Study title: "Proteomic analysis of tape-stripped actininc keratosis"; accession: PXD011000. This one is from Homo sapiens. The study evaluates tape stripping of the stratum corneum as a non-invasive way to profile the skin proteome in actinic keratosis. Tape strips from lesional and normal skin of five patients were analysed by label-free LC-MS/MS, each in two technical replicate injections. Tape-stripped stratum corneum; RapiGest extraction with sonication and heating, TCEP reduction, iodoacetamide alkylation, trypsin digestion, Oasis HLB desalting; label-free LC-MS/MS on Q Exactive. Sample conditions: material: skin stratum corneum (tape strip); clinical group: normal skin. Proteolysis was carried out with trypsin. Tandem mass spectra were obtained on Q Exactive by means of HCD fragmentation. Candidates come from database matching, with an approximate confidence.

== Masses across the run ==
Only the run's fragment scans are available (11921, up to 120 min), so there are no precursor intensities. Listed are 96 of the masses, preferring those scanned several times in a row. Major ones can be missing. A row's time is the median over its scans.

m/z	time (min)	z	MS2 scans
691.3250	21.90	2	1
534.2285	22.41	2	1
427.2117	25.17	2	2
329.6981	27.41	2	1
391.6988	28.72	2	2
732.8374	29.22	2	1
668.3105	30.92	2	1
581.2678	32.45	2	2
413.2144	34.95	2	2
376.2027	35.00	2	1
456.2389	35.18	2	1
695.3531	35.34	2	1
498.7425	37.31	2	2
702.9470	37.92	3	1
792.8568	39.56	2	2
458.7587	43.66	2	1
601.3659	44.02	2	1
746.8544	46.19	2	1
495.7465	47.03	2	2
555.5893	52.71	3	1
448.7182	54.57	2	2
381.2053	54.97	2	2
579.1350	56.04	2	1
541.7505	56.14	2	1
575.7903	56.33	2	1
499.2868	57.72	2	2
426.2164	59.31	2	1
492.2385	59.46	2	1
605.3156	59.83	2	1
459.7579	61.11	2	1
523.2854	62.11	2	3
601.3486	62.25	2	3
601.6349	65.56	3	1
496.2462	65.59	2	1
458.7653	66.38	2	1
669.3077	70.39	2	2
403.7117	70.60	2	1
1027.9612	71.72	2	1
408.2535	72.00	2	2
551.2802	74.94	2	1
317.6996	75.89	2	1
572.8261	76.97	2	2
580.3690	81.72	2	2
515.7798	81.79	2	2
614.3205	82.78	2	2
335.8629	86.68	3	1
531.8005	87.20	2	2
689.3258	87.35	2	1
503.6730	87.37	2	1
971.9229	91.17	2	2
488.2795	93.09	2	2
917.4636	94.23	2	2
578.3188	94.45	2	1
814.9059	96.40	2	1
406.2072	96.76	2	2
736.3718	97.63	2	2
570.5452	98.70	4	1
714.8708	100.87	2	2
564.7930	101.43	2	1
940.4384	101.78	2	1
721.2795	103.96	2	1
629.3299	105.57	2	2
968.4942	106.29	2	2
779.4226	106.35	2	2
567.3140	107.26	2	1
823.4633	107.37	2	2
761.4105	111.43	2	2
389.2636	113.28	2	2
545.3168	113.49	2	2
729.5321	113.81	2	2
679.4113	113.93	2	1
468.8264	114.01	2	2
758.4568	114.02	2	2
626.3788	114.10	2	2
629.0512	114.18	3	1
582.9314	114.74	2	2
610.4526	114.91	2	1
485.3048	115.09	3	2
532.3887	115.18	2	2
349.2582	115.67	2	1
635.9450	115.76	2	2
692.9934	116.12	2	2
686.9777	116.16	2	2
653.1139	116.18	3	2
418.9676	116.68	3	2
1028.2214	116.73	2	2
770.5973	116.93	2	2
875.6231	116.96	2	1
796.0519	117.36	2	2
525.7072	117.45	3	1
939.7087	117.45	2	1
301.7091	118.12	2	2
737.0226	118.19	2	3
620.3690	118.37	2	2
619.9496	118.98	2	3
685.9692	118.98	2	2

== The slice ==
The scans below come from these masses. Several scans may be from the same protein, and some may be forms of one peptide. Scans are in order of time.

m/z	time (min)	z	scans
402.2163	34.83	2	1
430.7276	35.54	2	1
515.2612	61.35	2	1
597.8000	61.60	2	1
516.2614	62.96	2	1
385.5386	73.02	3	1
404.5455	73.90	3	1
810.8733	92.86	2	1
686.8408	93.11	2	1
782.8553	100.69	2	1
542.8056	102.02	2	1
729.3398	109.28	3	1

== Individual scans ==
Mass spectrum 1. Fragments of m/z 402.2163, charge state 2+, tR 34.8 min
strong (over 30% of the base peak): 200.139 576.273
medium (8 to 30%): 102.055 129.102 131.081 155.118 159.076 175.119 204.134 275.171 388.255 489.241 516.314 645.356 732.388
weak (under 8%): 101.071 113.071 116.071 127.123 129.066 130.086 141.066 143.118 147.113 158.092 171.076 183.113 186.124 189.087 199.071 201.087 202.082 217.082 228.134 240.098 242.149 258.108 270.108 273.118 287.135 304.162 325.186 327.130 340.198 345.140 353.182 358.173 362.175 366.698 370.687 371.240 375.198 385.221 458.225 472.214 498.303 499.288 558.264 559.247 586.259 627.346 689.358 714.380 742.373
Ranking:
1) ASEQLAGK	99%
Source protein: Arginase-1 (ARG1, P05089)
Assigned peaks: 101.071 (Imm-Q), 102.055 (Imm-E), 129.102 (y1-H2O), 130.086 (y1-NH3), 131.081 (a2), 141.066 (b2-H2O), 147.113 (y1), 159.076 (b2), 186.124 (y2-H2O), 204.134 (y2), 242.149 (int(LAG)), 270.108 (b3-H2O), 275.171 (y3), 327.130 (int(SEQ-H2O)), 345.140 (int(SEQ)), 366.698 (y7 2+), 388.255 (y4), 458.225 (int(SEQL)), 499.288 (y5-NH3), 516.314 (y5), 627.346 (y6-H2O), 645.356 (y6), 714.380 (y7-H2O), 732.388 (y7)

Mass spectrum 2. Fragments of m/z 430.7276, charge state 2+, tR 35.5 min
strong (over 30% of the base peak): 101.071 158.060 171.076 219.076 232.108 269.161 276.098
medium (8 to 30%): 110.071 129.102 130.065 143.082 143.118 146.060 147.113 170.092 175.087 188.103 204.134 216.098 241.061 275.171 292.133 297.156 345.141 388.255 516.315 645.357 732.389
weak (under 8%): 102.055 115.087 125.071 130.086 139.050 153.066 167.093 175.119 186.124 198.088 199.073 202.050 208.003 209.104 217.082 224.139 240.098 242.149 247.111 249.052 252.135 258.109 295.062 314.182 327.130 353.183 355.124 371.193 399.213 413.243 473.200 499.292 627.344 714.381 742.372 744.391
Against scan 1, the neutral mass is about 57.02 Da heavier. The peaks in common include scan 1's y1, y2, y3, y4, y5, y6 and y7. Moved by the same mass: scan 1's b2 to 216.098.
Ranking:
1) [Carbamidomethyl]-ASEQLAGK	85%
2) other	15%
Source protein: Arginase-1 (ARG1, P05089)
Assigned peaks: 101.071 (a1), 102.055 (Imm-E), 129.102 (y1-H2O), 130.086 (y1-NH3), 147.113 (y1), 186.124 (y2-H2O), 188.103 (a2), 198.088 (b2-H2O), 204.134 (y2), 216.098 (b2), 242.149 (int(LAG)), 275.171 (y3), 327.130 (b3-H2O), 345.141 (b3), 353.183 (int(EQL-H2O)), 371.193 (int(EQL)), 388.255 (y4), 473.200 (b4), 499.292 (y5-NH3), 516.315 (y5), 627.344 (y6-H2O), 645.357 (y6), 714.381 (y7-H2O), 732.389 (y7)

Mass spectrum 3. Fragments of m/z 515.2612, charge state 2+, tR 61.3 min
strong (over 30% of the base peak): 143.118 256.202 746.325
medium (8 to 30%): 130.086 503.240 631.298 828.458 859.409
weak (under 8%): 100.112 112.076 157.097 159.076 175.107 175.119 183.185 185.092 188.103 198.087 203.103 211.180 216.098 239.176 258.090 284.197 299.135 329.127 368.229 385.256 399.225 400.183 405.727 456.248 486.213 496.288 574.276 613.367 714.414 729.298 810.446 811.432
Ranking:
1) [Carbamidomethyl]-IIDGAPC[Carbamidomethyl]AR	85%
2) other	15%
Source protein: Kallikrein-7 (KLK7, P49862)
Assigned peaks: 143.118 (a1), 175.119 (y1), 256.202 (a2), 258.090 (int(PC[Carbamidomethyl])), 284.197 (b2), 329.127 (int(APC[Carbamidomethyl])), 399.225 (b3), 456.248 (b4), 486.213 (y4-NH3), 503.240 (y4), 574.276 (y5), 631.298 (y6), 729.298 (y7-NH3), 746.325 (y7), 859.409 (y8)

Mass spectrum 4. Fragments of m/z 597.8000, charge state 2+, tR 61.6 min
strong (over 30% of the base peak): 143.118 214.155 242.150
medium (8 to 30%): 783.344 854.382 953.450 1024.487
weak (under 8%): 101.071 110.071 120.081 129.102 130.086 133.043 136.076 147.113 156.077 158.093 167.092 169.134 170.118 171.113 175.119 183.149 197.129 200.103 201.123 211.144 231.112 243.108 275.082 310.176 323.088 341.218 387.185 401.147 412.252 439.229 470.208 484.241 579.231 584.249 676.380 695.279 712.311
Ranking:
1) [Carbamidomethyl]-IAVAAQNC[Carbamidomethyl]YK	85%
2) other	15%
Source protein: Triosephosphate isomerase (TPI1, P60174)
Assigned peaks: 101.071 (Imm-Q), 129.102 (y1-H2O), 130.086 (y1-NH3), 133.043 (Imm-C(cam)), 136.076 (Imm-Y), 143.118 (a1), 147.113 (y1), 171.113 (b1), 200.103 (int(AQ)), 214.155 (a2), 242.150 (b2), 243.108 (int(QN)), 275.082 (int(NC[Carbamidomethyl])), 310.176 (y2), 341.218 (b3), 412.252 (b4), 470.208 (y3), 584.249 (y4), 695.279 (y5-NH3), 712.311 (y5), 783.344 (y6), 854.382 (y7), 953.450 (y8), 1024.487 (y9)

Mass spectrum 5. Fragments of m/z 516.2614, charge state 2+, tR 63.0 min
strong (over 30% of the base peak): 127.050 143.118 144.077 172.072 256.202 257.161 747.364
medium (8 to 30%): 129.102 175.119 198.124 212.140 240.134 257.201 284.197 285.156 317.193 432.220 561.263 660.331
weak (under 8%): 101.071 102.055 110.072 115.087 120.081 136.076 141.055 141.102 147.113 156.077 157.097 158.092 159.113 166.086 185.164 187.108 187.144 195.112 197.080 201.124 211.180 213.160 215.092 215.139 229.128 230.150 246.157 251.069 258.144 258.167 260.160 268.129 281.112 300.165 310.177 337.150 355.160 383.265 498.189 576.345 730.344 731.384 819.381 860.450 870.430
Ranking:
1) [Carbamidomethyl]-NLSVEDAAR	85%
2) other	15%
Source protein: Catalase (CAT, P04040)
Assigned peaks: 102.055 (Imm-E), 144.077 (a1), 158.092 (y1-NH3), 159.113 (int(SV-CO)), 172.072 (b1), 175.119 (y1), 187.108 (int(SV)), 201.124 (int(LS)), 229.128 (y2-NH3), 246.157 (y2), 257.161 (a2), 268.129 (b2-NH3), 285.156 (b2), 300.165 (y3-NH3), 317.193 (y3), 355.160 (b3-NH3), 432.220 (y4), 561.263 (y5), 660.331 (y6), 747.364 (y7), 860.450 (y8)

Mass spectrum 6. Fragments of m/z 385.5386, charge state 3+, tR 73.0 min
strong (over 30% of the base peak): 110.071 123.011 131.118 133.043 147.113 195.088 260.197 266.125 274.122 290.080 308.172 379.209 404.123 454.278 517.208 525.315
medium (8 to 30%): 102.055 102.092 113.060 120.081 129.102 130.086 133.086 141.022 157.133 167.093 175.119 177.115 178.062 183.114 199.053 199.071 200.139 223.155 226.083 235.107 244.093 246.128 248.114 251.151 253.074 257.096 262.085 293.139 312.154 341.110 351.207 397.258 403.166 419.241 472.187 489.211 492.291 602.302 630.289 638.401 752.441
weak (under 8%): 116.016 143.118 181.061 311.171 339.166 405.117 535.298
Ranking:
1) LC[Carbamidomethyl]ENIAGHLK	99%
Source protein: Catalase (CAT, P04040)
Assigned peaks: 102.055 (Imm-E), 110.071 (Imm-H), 129.102 (y1-H2O), 130.086 (y1-NH3), 133.043 (Imm-C(cam)), 147.113 (y1), 246.128 (a2), 260.197 (y2), 266.125 (int(AGH)), 274.122 (b2), 308.172 (int(GHL)), 379.209 (int(IAGH)), 397.258 (y3), 403.166 (b3), 404.123 (int(C[Carbamidomethyl]EN)), 454.278 (y4), 489.211 (a4), 517.208 (b4), 525.315 (y5), 630.289 (b5), 638.401 (y6), 752.441 (y7)

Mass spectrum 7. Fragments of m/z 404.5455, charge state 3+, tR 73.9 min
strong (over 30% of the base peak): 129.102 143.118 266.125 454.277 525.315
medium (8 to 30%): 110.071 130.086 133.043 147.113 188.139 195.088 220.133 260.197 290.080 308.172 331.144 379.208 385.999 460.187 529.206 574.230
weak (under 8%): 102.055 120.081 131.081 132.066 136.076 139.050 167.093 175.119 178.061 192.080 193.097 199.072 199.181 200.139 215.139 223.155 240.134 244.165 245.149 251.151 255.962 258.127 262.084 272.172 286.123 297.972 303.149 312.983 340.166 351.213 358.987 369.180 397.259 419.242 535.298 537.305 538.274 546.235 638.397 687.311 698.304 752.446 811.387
Against scan 6, this peptide measures about 57.02 Da heavier. The peaks in common include that scan's y1, y2, y3, y4, y5, y6 and y7. Moved by the same mass: that scan's b2 to 331.144, b3 to 460.187, b4 to 574.230, b5 to 687.311.
Ranking:
1) [Carbamidomethyl]-LC[Carbamidomethyl]ENIAGHLK	90%
Source protein: Catalase (CAT, P04040)
Assigned peaks: 102.055 (Imm-E), 110.071 (Imm-H), 129.102 (y1-H2O), 130.086 (y1-NH3), 133.043 (Imm-C(cam)), 143.118 (a1), 147.113 (y1), 167.093 (int(GH-CO)), 195.088 (int(GH)), 223.155 (int(HL-CO)), 251.151 (int(HL)), 260.197 (y2), 262.084 (int(C[Carbamidomethyl]E-CO)), 266.125 (int(AGH)), 290.080 (int(C[Carbamidomethyl]E)), 303.149 (a2), 308.172 (int(GHL)), 331.144 (b2), 379.208 (int(IAGH)), 397.259 (y3), 454.277 (y4), 460.187 (b3), 525.315 (y5), 546.235 (a4), 574.230 (b4), 638.397 (y6), 687.311 (b5), 752.446 (y7)

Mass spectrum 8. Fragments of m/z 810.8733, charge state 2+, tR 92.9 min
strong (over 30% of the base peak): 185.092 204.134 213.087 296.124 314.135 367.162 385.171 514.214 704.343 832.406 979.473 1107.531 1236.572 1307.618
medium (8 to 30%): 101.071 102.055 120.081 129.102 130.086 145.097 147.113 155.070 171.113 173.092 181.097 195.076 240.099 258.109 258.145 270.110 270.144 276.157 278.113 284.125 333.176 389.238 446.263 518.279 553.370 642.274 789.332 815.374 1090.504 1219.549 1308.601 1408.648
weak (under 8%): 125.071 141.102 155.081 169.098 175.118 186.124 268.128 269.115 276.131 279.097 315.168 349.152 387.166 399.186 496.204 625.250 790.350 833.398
Ranking:
1) DPTAEQFQE[Carbamidomethyl]ELEK	70%
2) other	30%
Source protein: Caspase-14 (CASP14, P31944), if the peptide is right
Assigned peaks: 101.071 (Imm-Q), 102.055 (Imm-E), 120.081 (Imm-F), 129.102 (y1-H2O), 130.086 (y1-NH3), 145.097 (int(TA-CO)), 147.113 (y1), 155.081 (int(TA-H2O)), 173.092 (int(TA)), 185.092 (a2), 195.076 (b2-H2O), 213.087 (b2), 240.099 (int(EQ-H2O)), 258.109 (int(EQ)), 258.145 (y2-H2O), 270.144 (int(PTA)), 276.157 (y2), 296.124 (b3-H2O), 314.135 (b3), 367.162 (b4-H2O), 385.171 (b4), 389.238 (y3), 399.186 (int(PTAE)), 496.204 (b5-H2O), 514.214 (b5), 518.279 (y4), 625.250 (b6-NH3), 642.274 (b6), 704.343 (y5), 789.332 (b7), 815.374 (y6-NH3), 832.406 (y6), 979.473 (y7), 1090.504 (y8-NH3), 1107.531 (y8), 1219.549 (y9-NH3), 1236.572 (y9), 1307.618 (y10), 1408.648 (y11)

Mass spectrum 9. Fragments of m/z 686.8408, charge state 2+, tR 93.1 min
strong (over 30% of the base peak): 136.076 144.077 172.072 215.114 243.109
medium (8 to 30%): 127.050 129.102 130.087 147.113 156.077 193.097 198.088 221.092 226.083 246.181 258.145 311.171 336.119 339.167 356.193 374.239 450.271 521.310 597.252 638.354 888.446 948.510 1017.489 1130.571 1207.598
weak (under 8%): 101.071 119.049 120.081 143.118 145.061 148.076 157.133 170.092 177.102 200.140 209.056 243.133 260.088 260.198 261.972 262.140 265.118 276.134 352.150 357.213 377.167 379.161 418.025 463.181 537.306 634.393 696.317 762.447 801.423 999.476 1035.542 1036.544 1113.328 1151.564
Ranking:
1) [Carbamidomethyl]-NALESYTYNIK	80%
2) other	20%
Source protein: Heat shock-related 70 kDa protein 2 (HSPA2, P54652), if the peptide is right
Assigned peaks: 129.102 (y1-H2O), 130.087 (y1-NH3), 136.076 (Imm-Y), 144.077 (a1), 147.113 (y1), 172.072 (b1), 215.114 (a2), 226.083 (b2-NH3), 243.109 (b2), 243.133 (int(LE)), 260.198 (y2), 265.118 (int(YT)), 339.167 (b3-NH3), 352.150 (int(SYT)), 356.193 (b3), 357.213 (y3-NH3), 374.239 (y3), 379.161 (int(TYN)), 537.306 (y4), 638.354 (y5), 801.423 (y6), 888.446 (y7), 999.476 (y8-H2O), 1017.489 (y8), 1130.571 (y9)

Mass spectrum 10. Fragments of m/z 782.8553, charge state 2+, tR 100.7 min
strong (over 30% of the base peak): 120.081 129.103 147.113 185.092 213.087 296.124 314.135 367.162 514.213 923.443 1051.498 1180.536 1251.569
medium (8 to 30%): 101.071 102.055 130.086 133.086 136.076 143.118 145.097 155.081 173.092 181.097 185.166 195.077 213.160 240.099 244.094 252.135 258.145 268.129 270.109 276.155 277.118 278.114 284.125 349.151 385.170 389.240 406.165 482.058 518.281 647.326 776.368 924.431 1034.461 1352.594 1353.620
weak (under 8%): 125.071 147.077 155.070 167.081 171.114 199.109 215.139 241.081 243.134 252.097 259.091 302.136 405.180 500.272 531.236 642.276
Ranking:
1) DPTAEQFQ[Deamidated]EELEK	99%
Source protein: Caspase-14 (CASP14, P31944)
Assigned peaks: 101.071 (Imm-Q), 102.055 (Imm-E), 120.081 (Imm-F), 129.103 (y1-H2O), 130.086 (y1-NH3), 145.097 (int(TA-CO)), 147.113 (y1), 155.081 (int(TA-H2O)), 171.114 (int(PT-CO)), 173.092 (int(TA)), 181.097 (int(PT-H2O)), 185.092 (a2), 195.077 (b2-H2O), 199.109 (int(PT)), 213.087 (b2), 215.139 (int(EL-CO)), 241.081 (int(Q[Deamidated]E-H2O)), 243.134 (int(EL)), 258.145 (y2-H2O), 259.091 (int(Q[Deamidated]E)), 276.155 (y2), 277.118 (int(FQ[Deamidated])), 284.125 (int(TAE-H2O)), 296.124 (b3-H2O), 302.136 (int(TAE)), 314.135 (b3), 367.162 (b4-H2O), 385.170 (b4), 389.240 (y3), 405.180 (int(EQF)), 500.272 (y4-H2O), 514.213 (b5), 518.281 (y4), 642.276 (b6), 647.326 (y5), 776.368 (y6), 923.443 (y7), 1034.461 (y8-NH3), 1051.498 (y8), 1180.536 (y9), 1251.569 (y10)

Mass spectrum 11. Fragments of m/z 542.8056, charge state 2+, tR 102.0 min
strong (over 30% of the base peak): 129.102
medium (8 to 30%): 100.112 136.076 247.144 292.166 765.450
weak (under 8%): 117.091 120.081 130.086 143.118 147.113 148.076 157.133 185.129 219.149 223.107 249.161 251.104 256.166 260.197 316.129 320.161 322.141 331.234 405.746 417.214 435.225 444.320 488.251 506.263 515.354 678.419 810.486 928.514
Ranking:
1) [Carbamidomethyl]-VYSYALALK	85%
2) other	15%
Source protein: ADP-sugar pyrophosphatase (NUDT5, Q9UKK9)
Assigned peaks: 129.102 (a1), 130.086 (y1-NH3), 136.076 (Imm-Y), 147.113 (y1), 157.133 (int(AL-CO)), 185.129 (int(AL)), 223.107 (int(YS-CO)), 251.104 (int(YS)), 256.166 (int(ALA)), 260.197 (y2), 292.166 (a2), 320.161 (b2), 322.141 (int(SYA)), 331.234 (y3), 435.225 (int(SYAL)), 444.320 (y4), 515.354 (y5), 678.419 (y6), 765.450 (y7), 928.514 (y8)

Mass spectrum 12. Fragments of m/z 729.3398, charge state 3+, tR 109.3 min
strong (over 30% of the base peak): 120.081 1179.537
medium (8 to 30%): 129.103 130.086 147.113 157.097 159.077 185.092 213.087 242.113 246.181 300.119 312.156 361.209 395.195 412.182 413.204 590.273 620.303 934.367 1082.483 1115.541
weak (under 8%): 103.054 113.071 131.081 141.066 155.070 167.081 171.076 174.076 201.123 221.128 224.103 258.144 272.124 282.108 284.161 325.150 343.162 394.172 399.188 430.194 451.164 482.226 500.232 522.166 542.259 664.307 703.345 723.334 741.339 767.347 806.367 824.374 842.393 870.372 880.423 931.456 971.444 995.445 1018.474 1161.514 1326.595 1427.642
Ranking:
1) GTTTSPDVTFPSDLM[Oxidation]C[Carbamidomethyl]VDVK	99%
Source protein: Kallikrein-7 (KLK7, P49862)
Assigned peaks: 120.081 (Imm-F), 129.103 (y1-H2O), 130.086 (y1-NH3), 131.081 (a2), 141.066 (b2-H2O), 147.113 (y1), 157.097 (int(SP-CO)), 159.077 (b2), 167.081 (int(SP-H2O)), 185.092 (int(SP)), 201.123 (int(VT)), 213.087 (int(PD)), 242.113 (b3-H2O), 246.181 (y2), 282.108 (int(SPD-H2O)), 300.119 (int(SPD)), 312.156 (int(PDV)), 343.162 (b4-H2O), 361.209 (y3), 399.188 (int(SPDV)), 413.204 (int(PDVT)), 430.194 (b5-H2O), 522.166 (int(M[Oxidation]C[Carbamidomethyl]VD)), 590.273 (y10 2+), 620.303 (y5), 703.345 (y6-CH4SO), 723.334 (p-H2O 3+), 741.339 (b8-H2O), 767.347 (y6), 842.393 (b9-H2O), 880.423 (y7), 931.456 (y8-CH4SO), 995.445 (y8), 1082.483 (y9), 1115.541 (y10-CH4SO), 1161.514 (y10-H2O), 1179.537 (y10), 1326.595 (y11), 1427.642 (y12)

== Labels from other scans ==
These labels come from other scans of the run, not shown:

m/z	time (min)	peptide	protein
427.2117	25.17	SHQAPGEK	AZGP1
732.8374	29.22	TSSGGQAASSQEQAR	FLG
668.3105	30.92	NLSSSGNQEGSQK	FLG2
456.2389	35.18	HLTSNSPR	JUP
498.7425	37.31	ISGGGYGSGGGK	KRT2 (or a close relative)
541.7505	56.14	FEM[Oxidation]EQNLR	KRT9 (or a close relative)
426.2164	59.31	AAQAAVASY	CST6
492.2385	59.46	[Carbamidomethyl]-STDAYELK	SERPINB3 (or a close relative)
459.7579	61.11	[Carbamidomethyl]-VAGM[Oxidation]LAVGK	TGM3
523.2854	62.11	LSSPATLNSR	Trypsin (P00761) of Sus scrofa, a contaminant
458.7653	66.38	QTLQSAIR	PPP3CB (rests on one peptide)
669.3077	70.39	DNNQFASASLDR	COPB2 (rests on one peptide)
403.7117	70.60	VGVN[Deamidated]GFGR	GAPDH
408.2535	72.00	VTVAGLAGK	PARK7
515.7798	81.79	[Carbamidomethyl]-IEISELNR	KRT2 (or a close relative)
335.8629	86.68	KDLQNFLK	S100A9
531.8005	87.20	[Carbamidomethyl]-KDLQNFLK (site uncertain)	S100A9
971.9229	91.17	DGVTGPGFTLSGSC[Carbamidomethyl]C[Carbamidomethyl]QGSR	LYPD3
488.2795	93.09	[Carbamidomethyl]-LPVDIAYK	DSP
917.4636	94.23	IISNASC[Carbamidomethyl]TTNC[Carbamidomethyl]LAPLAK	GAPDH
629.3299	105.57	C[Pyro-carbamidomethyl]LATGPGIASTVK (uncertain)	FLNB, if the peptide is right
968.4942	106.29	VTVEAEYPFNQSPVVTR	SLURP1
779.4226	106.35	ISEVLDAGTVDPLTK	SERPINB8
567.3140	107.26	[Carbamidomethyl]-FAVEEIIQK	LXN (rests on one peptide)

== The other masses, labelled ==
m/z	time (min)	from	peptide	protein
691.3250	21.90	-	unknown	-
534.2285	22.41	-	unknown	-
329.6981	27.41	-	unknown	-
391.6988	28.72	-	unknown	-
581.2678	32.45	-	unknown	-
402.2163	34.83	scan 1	ASEQLAGK	ARG1
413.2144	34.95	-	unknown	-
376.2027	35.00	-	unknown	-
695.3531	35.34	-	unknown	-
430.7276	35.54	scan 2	[Carbamidomethyl]-ASEQLAGK	ARG1
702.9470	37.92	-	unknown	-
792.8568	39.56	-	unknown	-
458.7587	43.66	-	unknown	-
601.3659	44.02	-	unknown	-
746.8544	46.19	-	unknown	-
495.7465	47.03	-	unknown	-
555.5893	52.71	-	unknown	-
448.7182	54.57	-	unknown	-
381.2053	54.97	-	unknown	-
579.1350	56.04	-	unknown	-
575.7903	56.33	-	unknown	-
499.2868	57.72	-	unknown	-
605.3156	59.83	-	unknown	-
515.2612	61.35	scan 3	[Carbamidomethyl]-IIDGAPC[Carbamidomethyl]AR	KLK7
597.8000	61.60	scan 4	[Carbamidomethyl]-IAVAAQNC[Carbamidomethyl]YK	TPI1
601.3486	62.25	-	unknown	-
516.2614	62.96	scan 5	[Carbamidomethyl]-NLSVEDAAR	CAT
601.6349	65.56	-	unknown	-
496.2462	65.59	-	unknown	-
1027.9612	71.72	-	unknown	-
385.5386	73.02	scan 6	LC[Carbamidomethyl]ENIAGHLK	CAT
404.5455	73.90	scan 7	[Carbamidomethyl]-LC[Carbamidomethyl]ENIAGHLK	CAT
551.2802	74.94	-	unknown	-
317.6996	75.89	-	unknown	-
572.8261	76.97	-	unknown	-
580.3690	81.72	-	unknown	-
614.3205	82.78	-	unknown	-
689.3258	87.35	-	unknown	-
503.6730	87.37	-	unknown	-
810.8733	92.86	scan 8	DPTAEQFQE[Carbamidomethyl]ELEK (uncertain)	CASP14, if the peptide is right
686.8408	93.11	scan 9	[Carbamidomethyl]-NALESYTYNIK (uncertain)	HSPA2, if the peptide is right
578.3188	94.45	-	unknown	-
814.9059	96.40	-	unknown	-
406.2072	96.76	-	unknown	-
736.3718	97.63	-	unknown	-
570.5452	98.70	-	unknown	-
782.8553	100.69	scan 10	DPTAEQFQ[Deamidated]EELEK	CASP14
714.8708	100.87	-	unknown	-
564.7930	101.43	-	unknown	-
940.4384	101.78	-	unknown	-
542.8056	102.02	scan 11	[Carbamidomethyl]-VYSYALALK	NUDT5
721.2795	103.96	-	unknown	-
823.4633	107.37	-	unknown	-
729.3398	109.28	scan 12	GTTTSPDVTFPSDLM[Oxidation]C[Carbamidomethyl]VDVK	KLK7
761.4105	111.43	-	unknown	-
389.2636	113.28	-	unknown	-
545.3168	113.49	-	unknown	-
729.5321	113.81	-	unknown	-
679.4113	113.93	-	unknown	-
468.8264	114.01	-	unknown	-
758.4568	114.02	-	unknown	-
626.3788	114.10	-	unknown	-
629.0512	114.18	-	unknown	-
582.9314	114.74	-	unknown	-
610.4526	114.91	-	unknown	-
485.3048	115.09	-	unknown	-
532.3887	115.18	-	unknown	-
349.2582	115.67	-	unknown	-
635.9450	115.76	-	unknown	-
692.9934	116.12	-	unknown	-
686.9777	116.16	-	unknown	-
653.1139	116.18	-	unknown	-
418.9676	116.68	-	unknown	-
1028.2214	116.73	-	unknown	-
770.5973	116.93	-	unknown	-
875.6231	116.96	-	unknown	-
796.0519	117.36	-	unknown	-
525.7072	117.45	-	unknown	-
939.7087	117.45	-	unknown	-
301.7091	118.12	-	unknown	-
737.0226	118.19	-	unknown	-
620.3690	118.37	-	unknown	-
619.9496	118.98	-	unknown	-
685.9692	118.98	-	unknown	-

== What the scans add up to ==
- Scans 3 and 12: 2 peptides of Kallikrein-7 (KLK7, P49862). These scans cover residues 30-38 and 150-169 of its 253 residues.
- Scans 5, 6 and 7: 2 peptides of Catalase (CAT, P04040). These scans cover residues 244-252 and 459-468 of its 527 residues.